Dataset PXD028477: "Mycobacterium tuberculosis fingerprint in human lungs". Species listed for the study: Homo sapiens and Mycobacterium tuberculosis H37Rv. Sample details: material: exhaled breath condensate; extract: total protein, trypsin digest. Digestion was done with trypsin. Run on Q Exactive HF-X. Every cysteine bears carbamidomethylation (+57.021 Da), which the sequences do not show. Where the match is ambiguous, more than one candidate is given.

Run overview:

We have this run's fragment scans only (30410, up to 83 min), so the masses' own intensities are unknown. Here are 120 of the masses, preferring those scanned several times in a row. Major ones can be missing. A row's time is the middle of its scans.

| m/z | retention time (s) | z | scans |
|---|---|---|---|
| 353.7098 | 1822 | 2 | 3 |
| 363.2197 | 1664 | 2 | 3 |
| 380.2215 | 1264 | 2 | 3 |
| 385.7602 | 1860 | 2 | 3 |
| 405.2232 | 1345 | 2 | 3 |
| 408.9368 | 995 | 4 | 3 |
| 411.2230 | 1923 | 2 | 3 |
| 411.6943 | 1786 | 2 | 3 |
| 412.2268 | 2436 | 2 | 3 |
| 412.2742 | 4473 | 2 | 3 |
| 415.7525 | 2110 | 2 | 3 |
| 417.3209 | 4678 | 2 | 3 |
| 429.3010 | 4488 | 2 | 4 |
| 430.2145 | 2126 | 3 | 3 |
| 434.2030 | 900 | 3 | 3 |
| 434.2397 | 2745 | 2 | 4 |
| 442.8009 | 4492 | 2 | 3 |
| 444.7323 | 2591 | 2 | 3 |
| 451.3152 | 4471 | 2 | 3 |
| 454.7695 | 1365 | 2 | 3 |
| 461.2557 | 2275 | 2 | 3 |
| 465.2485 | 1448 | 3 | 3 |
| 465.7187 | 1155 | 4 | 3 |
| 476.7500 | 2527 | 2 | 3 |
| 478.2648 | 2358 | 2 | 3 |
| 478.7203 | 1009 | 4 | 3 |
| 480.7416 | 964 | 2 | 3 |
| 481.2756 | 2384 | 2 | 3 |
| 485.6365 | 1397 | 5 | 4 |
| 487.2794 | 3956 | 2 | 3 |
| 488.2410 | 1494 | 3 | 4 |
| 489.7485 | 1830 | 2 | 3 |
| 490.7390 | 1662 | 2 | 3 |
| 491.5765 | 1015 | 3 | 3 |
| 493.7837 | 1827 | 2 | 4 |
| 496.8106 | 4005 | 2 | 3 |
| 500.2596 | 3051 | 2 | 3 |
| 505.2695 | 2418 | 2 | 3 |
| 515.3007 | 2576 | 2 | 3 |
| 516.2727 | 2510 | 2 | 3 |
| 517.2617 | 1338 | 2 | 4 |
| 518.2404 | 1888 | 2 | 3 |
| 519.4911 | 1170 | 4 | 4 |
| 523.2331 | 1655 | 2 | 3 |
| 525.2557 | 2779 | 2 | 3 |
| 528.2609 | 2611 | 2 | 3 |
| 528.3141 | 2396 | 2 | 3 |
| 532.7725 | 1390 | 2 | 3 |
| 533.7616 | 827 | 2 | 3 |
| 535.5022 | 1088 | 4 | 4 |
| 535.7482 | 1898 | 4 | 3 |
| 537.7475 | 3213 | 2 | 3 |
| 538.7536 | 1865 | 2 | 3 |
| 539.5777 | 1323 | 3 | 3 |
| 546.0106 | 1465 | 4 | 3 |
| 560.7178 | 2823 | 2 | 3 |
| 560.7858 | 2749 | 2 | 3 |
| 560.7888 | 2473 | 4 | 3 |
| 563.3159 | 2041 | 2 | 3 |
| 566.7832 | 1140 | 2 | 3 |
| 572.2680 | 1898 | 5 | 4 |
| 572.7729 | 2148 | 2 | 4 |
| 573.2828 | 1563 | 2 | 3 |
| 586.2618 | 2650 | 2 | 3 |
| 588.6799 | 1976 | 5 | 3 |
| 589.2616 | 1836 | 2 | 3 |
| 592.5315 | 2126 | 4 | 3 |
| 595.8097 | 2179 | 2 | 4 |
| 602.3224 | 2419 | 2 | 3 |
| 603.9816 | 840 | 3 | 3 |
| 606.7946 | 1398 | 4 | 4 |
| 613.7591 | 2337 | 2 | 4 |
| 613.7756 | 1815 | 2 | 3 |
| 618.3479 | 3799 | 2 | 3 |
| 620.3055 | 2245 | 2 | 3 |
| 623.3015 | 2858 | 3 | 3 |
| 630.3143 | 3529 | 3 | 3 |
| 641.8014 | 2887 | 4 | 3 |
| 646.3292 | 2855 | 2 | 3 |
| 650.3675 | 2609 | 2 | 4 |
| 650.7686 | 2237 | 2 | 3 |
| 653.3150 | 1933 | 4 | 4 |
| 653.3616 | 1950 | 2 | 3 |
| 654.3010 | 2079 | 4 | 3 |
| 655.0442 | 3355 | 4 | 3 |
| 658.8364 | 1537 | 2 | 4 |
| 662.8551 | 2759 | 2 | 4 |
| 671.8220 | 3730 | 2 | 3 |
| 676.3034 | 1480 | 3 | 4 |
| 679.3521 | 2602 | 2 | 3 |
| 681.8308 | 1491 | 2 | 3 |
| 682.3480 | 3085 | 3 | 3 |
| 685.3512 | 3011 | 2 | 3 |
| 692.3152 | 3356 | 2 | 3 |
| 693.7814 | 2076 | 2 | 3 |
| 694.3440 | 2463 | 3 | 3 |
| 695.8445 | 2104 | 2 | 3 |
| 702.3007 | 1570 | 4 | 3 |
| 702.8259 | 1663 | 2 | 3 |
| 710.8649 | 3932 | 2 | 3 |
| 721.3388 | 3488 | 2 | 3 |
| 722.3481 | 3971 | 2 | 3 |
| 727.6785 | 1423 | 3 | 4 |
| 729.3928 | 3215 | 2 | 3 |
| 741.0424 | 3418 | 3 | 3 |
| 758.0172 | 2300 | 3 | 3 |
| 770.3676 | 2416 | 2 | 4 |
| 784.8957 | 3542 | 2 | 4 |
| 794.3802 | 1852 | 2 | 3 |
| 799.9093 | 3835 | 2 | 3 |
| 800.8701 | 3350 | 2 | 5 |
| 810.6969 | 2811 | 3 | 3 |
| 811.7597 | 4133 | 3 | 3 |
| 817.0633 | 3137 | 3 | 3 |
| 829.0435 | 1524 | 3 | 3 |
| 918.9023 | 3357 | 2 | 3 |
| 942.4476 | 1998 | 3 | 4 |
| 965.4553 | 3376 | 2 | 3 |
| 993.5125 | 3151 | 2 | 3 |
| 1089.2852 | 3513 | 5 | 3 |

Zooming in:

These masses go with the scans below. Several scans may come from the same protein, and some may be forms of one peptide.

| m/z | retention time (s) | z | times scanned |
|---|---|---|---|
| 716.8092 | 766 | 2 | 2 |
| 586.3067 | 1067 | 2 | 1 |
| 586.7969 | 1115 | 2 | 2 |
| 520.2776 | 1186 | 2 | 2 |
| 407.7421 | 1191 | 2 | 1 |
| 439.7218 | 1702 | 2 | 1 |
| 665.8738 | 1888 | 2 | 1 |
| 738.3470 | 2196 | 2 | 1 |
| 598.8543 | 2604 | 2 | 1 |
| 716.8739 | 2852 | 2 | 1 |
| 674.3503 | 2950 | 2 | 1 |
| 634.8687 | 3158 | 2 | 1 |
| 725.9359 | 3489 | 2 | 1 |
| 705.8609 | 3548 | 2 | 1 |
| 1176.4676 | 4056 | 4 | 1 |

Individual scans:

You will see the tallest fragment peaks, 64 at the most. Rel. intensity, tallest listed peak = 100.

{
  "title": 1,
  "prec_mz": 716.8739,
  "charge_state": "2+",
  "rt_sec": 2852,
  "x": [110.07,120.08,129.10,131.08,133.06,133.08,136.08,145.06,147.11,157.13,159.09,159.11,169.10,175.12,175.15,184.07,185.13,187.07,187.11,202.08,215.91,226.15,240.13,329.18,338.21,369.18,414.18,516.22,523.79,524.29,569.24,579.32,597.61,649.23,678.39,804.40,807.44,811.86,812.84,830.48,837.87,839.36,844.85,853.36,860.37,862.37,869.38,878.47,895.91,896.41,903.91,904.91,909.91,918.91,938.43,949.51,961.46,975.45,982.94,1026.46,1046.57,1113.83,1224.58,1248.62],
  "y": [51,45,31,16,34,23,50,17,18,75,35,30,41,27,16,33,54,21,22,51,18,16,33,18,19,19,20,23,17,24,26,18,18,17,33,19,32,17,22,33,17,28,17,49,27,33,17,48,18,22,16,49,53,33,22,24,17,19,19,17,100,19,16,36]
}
Top candidate: ALSDPAAEVAVYAR
Est. probability: 99%
Ions assigned: y1 = 175.12 | y5 = 579.32 | y6 = 678.39 | y7 = 807.44 | y8 = 878.47 | y9 = 949.51 | y10 = 1046.57 | y10²⁺ = 523.79 | y12 = 1248.62 | b2 = 185.13 | b4-H2O = 369.18 | a2 = 157.13 | internal-PAA = 240.13 | immonium Y = 136.08

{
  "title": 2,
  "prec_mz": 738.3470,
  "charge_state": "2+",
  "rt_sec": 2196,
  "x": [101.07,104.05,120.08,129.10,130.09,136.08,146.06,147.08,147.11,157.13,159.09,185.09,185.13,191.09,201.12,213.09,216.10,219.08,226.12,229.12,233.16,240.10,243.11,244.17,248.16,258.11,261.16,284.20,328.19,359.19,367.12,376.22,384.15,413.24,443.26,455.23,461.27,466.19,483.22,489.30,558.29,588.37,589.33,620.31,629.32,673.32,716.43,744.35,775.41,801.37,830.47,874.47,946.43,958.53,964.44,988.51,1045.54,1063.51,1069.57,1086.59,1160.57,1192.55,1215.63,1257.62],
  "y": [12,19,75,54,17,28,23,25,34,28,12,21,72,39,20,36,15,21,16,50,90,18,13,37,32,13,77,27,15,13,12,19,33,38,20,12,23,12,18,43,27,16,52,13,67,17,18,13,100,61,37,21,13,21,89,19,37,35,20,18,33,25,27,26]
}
Top candidate: MSPDGNVWGATVNK
Est. probability: 90%
Ions assigned: y1 = 147.11 | y2 = 261.16 | y4 = 461.27 | y6 = 589.33 | y7 = 775.41 | y8 = 874.47 | y9 = 988.51 | y10 = 1045.54 | y11 = 1160.57 | y12 = 1257.62 | y12²⁺ = 629.32 | b2 = 219.08 | y1-H2O = 129.10 | y1-NH3 = 130.09 | y4-H2O = 443.26 | y12-H2O²⁺ = 620.31 | a2 = 191.09 | internal-PDGN = 384.15 | internal-PDGNV = 483.22 | immonium M = 104.05 | immonium W = 159.09
Another precursor seems to contribute: ALVEVYGADDAQPK (2+, m/z 738.37): b2 = 185.13 | y2 = 244.17 | b3 = 284.20 | b4 = 413.24 | y5 = 558.29 | y6 = 673.32 | y7 = 744.35 | y8 = 801.37 | y9 = 964.44 | y10 = 1063.51 | y11 = 1192.55

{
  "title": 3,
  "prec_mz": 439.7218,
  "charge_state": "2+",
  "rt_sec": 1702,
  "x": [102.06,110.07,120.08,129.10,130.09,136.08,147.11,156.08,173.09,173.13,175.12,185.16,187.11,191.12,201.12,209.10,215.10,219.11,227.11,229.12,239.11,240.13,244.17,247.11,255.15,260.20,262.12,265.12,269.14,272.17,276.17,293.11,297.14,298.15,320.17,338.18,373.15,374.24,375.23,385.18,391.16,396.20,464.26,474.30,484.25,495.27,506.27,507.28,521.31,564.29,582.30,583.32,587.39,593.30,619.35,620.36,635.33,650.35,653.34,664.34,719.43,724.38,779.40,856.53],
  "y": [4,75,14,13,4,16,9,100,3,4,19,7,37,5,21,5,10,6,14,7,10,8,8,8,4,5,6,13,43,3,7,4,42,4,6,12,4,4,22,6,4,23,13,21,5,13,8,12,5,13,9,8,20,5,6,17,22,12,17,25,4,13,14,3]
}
Top candidate: DVAEAFAR
Est. probability: 90%
Ions assigned: y1 = 175.12 | y4 = 464.26 | y5 = 593.30 | y6 = 664.34 | b2 = 215.10 | a2 = 187.11 | immonium E = 102.06 | immonium F = 120.08

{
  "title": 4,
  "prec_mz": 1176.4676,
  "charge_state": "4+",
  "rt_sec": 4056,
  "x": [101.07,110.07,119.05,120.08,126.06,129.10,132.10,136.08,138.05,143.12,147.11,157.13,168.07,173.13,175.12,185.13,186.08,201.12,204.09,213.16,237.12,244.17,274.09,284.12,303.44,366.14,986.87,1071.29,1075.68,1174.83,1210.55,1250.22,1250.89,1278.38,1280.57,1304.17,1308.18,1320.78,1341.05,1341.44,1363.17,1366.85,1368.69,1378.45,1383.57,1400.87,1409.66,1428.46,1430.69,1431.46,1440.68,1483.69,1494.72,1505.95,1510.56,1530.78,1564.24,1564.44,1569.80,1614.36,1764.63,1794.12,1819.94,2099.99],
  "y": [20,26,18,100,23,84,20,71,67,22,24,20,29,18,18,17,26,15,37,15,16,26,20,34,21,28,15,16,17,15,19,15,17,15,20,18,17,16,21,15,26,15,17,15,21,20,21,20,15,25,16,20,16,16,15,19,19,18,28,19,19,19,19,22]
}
Top candidate: unassigned

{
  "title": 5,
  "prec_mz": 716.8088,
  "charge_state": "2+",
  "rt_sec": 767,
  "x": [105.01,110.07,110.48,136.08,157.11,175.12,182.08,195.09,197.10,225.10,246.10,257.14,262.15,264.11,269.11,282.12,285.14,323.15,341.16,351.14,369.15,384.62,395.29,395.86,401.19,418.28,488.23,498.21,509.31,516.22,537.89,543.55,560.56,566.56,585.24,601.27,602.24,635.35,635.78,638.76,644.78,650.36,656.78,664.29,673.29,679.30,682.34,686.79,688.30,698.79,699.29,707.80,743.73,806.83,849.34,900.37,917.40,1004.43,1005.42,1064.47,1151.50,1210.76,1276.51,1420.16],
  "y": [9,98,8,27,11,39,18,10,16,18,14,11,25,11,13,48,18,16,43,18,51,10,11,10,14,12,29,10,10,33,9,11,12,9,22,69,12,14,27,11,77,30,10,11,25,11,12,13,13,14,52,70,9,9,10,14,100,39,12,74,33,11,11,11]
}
Top candidate: none found

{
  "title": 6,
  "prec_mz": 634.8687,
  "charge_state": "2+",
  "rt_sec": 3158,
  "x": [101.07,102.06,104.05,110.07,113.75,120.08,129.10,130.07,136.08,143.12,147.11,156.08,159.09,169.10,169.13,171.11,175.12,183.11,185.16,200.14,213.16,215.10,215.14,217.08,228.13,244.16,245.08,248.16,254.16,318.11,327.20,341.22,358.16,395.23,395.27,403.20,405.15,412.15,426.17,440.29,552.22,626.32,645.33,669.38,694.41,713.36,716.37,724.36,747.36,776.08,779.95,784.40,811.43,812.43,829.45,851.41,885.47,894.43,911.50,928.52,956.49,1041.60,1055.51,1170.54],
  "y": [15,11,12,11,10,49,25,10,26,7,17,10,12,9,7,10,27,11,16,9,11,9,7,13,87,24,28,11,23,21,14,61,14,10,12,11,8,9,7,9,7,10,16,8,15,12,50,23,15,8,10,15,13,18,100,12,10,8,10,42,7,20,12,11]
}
Top candidate: LNLVLANLNER
Est. probability: 99%
Ions assigned: y1 = 175.12 | y5 = 645.33 | y6 = 716.37 | y7 = 829.45 | y8 = 928.52 | y9 = 1041.60 | b2 = 228.13 | b3 = 341.22 | b4 = 440.29 | y7-NH3 = 812.43 | a2 = 200.14 | internal-LV-CO = 185.16 | internal-LV = 213.16 | internal-NLV = 327.20 | immonium E = 102.06

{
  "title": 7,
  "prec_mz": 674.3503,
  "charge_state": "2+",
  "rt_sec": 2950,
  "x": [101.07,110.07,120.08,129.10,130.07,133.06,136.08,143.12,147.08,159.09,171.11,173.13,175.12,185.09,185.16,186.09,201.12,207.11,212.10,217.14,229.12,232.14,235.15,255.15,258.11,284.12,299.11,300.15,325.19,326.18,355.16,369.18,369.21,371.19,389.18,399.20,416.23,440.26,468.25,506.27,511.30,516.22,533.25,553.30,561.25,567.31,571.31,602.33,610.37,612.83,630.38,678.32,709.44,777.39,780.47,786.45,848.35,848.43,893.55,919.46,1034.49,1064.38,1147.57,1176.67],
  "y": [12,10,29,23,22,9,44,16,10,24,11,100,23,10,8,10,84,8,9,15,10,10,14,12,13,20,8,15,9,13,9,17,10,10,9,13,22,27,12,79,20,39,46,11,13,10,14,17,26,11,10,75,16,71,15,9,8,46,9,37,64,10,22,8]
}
Top candidate: SLLDAAVGDYPAR
Est. probability: 99%
Ions assigned: y1 = 175.12 | y4 = 506.27 | y6 = 678.32 | y7 = 777.39 | y8 = 848.43 | y9 = 919.46 | y10 = 1034.49 | y11 = 1147.57 | b2 = 201.12 | b6 = 571.31 | y3-NH3 = 326.18 | b6-H2O = 553.30 | a2 = 173.13 | internal-AV-CO = 143.12 | internal-AV = 171.11 | internal-LD = 229.12 | internal-DAA = 258.11 | internal-LDA = 300.15 | internal-LDAA = 371.19 | immonium Y = 136.08

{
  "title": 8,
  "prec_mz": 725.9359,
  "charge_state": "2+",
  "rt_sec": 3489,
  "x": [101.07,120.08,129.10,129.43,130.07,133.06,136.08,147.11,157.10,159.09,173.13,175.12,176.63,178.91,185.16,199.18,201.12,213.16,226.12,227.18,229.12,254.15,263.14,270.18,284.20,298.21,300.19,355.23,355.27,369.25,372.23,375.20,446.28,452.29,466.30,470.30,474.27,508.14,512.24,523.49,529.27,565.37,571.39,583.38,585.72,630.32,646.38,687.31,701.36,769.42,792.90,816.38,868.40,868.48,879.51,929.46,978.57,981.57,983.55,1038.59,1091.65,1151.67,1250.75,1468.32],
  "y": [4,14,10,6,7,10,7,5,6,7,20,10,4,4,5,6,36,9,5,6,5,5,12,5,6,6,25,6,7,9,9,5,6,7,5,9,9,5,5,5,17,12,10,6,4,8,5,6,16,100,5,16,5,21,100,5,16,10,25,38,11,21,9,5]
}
Top candidate: TVVLGLVPVTAPER
Est. probability: 99%
Ions assigned: y1 = 175.12 | y7 = 769.42 | y8 = 868.48 | y9 = 981.57 | y10 = 1038.59 | y11 = 1151.67 | y12 = 1250.75 | b2 = 201.12 | b3 = 300.19 | b5 = 470.30 | b6 = 583.38 | b5-H2O = 452.29 | b6-H2O = 565.37 | a2 = 173.13 | internal-VL-CO = 185.16 | internal-VL = 213.16 | internal-VLG = 270.18 | internal-LGL = 284.20 | internal-VVLG = 369.25
Another precursor seems to contribute: GVGFLVPAPGATPIR (2+, m/z 726.42): b2 = 157.10 | b5 = 474.27 | y9 = 879.51 | y10 = 978.57 | y11 = 1091.65

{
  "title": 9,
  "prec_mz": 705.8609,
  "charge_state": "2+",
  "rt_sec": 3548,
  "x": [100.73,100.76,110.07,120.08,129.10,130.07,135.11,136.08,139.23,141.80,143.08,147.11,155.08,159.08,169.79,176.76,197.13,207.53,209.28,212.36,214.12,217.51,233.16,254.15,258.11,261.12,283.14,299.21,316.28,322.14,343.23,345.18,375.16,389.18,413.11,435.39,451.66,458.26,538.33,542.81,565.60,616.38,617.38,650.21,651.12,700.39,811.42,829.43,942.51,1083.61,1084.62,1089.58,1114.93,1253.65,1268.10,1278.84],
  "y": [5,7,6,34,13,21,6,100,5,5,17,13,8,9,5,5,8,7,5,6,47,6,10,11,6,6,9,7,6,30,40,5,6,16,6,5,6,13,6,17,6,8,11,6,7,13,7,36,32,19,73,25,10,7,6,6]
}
Top candidate: TGYFLELEDPVK
Est. probability: 99%
Ions assigned: y1 = 147.11 | y3 = 343.23 | y4 = 458.26 | y6 = 700.39 | y7 = 829.43 | y8 = 942.51 | y9 = 1089.58 | b2 = 159.08 | b3 = 322.14 | y1-H2O = 129.10 | y7-H2O = 811.42 | internal-PV = 197.13 | immonium F = 120.08 | immonium Y = 136.08

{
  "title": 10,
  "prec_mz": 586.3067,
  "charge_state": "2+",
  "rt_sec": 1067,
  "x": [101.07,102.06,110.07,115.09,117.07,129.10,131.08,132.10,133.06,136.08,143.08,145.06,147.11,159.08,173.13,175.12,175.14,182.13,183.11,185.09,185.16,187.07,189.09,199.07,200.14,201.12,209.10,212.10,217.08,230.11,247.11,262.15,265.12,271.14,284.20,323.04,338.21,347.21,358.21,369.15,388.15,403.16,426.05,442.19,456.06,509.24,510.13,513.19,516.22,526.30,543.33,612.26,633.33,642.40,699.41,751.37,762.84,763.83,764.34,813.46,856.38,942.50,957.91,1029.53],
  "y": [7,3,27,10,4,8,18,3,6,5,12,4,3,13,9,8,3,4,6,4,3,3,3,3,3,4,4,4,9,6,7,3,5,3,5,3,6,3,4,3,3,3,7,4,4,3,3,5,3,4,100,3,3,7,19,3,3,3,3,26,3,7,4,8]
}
Top candidate: AASENGVPVTAR
Est. probability: 99%
Ions assigned: y1 = 175.12 | y3 = 347.21 | y5 = 543.33 | y6 = 642.40 | y7 = 699.41 | y8 = 813.46 | y9 = 942.50 | y10 = 1029.53 | b2 = 143.08 | b3 = 230.11 | y5-NH3 = 526.30 | b3-H2O = 212.10 | b6-NH3 = 513.19 | b7-NH3 = 612.26 | a2 = 115.09 | internal-AS-CO = 131.08 | internal-AS = 159.08 | internal-VT-CO = 173.13 | internal-VT-H2O = 183.11 | internal-SE-CO = 189.09 | internal-SE-H2O = 199.07 | internal-VT = 201.12 | internal-SE = 217.08 | internal-NGV = 271.14 | internal-SENG = 388.15 | immonium E = 102.06

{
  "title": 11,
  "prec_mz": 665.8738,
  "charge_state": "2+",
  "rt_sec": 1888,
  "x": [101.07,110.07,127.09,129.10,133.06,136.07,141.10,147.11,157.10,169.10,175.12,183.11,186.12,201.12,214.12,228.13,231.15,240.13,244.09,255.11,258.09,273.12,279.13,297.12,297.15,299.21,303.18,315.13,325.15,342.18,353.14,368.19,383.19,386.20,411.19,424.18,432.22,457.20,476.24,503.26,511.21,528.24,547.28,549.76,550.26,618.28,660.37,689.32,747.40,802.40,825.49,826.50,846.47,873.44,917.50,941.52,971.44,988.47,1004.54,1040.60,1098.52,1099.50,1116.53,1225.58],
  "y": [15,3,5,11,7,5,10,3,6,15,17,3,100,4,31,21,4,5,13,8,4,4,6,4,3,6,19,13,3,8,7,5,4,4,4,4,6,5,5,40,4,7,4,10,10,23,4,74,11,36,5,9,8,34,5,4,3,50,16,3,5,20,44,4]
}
Top candidate: VGAVSAVSLAGNSAK
Est. probability: 90%
Ions assigned: y1 = 147.11 | y5 = 476.24 | y6 = 547.28 | y7 = 660.37 | y8 = 747.40 | y9 = 846.47 | y10 = 917.50 | y11 = 1004.54 | b2 = 157.10 | b3 = 228.13 | y2-NH3 = 201.12 | a2 = 129.10
Another precursor seems to contribute: NVQDAIADAEQR (2+, m/z 665.32): y1 = 175.12 | b2 = 214.12 | y2 = 303.18 | b3 = 342.18 | y3 = 432.22 | b4 = 457.20 | y4 = 503.26 | b5 = 528.24 | y5 = 618.28 | y6 = 689.32 | y7 = 802.40 | y8 = 873.44 | y9 = 988.47 | y10 = 1116.53

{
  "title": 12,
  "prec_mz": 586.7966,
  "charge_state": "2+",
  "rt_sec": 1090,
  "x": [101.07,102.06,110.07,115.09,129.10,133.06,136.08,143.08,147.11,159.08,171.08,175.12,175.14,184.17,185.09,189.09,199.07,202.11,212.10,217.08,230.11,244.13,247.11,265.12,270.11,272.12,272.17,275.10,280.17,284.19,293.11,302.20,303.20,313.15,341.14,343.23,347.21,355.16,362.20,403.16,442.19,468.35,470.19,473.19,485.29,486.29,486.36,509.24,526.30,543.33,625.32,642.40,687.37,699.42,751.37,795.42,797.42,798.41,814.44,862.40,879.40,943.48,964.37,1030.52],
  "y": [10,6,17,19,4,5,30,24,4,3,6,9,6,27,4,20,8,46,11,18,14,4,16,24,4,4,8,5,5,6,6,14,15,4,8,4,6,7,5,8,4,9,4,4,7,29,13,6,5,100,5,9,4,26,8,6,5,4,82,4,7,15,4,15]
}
Relative to scan 10, this peptide measures about 0.98 Da heavier. Shared peaks include that scan's b2, b3, y1, y3, y5, y6 and y7. Moved by the same mass: scan 10's y8 to 814.44, y9 to 943.48, y10 to 1030.52.
Top candidate: AASEN(+0.98)GVPVTAR
Est. probability: 99%
Ions assigned: y1 = 175.12 | y3 = 347.21 | y5 = 543.33 | y6 = 642.40 | y7 = 699.42 | y8 = 814.44 | y9 = 943.48 | y10 = 1030.52 | b2 = 143.08 | b3 = 230.11 | y5-NH3 = 526.30 | y8-NH3 = 797.42 | b3-H2O = 212.10 | b4-H2O = 341.14 | a2 = 115.09 | internal-AS = 159.08 | internal-SE-CO = 189.09 | internal-SE-H2O = 199.07 | internal-SE = 217.08 | internal-N(+0.98)GV = 272.12 | immonium E = 102.06

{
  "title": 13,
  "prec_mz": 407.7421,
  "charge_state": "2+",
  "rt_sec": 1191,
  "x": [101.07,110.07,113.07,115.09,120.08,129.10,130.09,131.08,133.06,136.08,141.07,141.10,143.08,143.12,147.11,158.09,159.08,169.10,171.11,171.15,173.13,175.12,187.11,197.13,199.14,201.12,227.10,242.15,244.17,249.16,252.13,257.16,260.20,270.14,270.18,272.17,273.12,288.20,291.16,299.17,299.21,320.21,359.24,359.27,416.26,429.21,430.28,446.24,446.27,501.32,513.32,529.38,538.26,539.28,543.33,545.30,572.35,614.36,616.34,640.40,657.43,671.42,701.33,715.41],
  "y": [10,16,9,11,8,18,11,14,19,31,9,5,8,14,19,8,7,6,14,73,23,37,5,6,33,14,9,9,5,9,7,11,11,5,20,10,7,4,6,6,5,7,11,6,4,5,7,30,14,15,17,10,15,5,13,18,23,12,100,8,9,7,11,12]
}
Top candidate: VVAVGVDR
Est. probability: 99%
Ions assigned: y1 = 175.12 | y4 = 446.24 | y5 = 545.30 | y6 = 616.34 | y7 = 715.41 | b2 = 199.14 | b3 = 270.18 | y1-NH3 = 158.09 | y2-NH3 = 273.12 | y4-NH3 = 429.21 | a2 = 171.15

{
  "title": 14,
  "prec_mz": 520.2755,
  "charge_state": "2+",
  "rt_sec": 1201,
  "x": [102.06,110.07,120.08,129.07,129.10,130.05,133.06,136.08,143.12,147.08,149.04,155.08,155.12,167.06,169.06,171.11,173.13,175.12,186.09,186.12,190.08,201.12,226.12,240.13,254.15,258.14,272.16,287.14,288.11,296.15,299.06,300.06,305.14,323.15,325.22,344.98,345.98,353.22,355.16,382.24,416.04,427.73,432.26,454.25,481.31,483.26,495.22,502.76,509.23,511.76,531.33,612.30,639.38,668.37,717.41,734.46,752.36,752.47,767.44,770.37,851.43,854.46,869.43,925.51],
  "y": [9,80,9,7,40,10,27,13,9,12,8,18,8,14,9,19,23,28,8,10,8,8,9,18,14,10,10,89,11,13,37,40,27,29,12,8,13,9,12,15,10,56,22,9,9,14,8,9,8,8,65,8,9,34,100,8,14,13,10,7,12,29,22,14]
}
Top candidate: GQHWVSAVR
Est. probability: 99%
Ions assigned: y1 = 175.12 | y4 = 432.26 | y5 = 531.33 | y6 = 717.41 | y7 = 854.46 | y7²⁺ = 427.73 | b2 = 186.09 | b3 = 323.15 | b4 = 509.23 | b2-NH3 = 169.06 | b3-H2O = 305.14 | parent-NH3²⁺ = 511.76 | internal-VSA-H2O = 240.13 | internal-VSA = 258.14 | immonium H = 110.07

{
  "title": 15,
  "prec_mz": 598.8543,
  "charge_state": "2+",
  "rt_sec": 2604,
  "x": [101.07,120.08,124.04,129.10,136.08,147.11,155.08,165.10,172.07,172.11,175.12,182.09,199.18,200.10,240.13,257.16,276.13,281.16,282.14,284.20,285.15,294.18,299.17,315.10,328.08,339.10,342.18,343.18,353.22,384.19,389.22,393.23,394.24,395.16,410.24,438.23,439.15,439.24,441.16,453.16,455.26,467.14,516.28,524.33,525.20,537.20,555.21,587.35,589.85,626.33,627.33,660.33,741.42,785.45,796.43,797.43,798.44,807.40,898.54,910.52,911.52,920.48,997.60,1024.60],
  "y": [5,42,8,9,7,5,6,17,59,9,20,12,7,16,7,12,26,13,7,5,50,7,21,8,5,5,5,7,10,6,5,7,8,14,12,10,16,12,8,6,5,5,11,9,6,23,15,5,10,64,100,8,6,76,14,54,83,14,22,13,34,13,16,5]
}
Top candidate: QAVLPTGEIIR
Est. probability: 99%
Ions assigned: y1 = 175.12 | y5 = 587.35 | y5²⁺ = 294.18 | y7 = 785.45 | y7²⁺ = 393.23 | y8 = 898.54 | y9 = 997.60 | b2 = 200.10 | b3 = 299.17 | b2-H2O = 182.09 | b3-H2O = 281.16 | b3-NH3 = 282.14 | b4-H2O = 394.24 | a1 = 101.07 | a2 = 172.11 | parent-H2O²⁺ = 589.85 | internal-AVL = 284.20

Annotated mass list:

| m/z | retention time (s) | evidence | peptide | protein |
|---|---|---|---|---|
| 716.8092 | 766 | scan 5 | not assigned | - |
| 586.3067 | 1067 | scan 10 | AASENGVPVTAR | Rv2280 |
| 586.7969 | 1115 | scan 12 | AASEN(+0.98)GVPVTAR | Rv2280 |
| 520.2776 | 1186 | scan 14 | GQHWVSAVR | espG5 |
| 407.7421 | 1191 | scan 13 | VVAVGVDR | purN |
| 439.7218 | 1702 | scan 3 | DVAEAFAR | Cobalamin-independent methionine synthase MetE C-terminal/archaeal domain-containing protein (I6YAW3) |
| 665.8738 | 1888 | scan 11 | VGAVSAVSLAGNSAK | mce4C |
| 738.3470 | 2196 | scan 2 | MSPDGNVWGATVNK | lppZ |
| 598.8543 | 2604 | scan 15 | QAVLPTGEIIR | Rv2280 |
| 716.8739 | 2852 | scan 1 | ALSDPAAEVAVYAR | espG5 |
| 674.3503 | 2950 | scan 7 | SLLDAAVGDYPAR | purN |
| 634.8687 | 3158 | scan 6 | LNLVLANLNER | mce4C |
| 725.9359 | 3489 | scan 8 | TVVLGLVPVTAPER | Cobalamin-independent methionine synthase MetE C-terminal/archaeal domain-containing protein (I6YAW3) |
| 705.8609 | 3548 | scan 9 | TGYFLELEDPVK | Rv2280 |
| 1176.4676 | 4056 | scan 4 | not assigned | - |

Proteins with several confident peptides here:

- Scans 1 and 14: 2 peptides of ESX-5 secretion-associated protein EspG5 (espG5, O53943). These scans cover residues 124-132 and 215-228 of its 300 residues.
- Scans 3 and 8: 2 peptides of Cobalamin-independent methionine synthase MetE C-terminal/archaeal domain-containing protein (Rv3015c, I6YAW3). These scans cover residues 258-271 and 325-332 of its 337 residues.
- Scans 6 and 11: 2 peptides of Mce-family protein Mce4C (mce4C, I6YGB1). These scans cover residues 70-84 and 270-280 of its 357 residues.
- Scans 7 and 13: 2 peptides of Phosphoribosylglycinamide formyltransferase (purN, P9WHM5). These scans cover residues 28-48 of its 215 residues.
- Scans 9, 10, 12 and 15: 3 peptides of Uncharacterized FAD-linked oxidoreductase Rv2280 (Rv2280, P9WIT1). These scans cover residues 58-69, 166-176 and 422-433 of its 459 residues.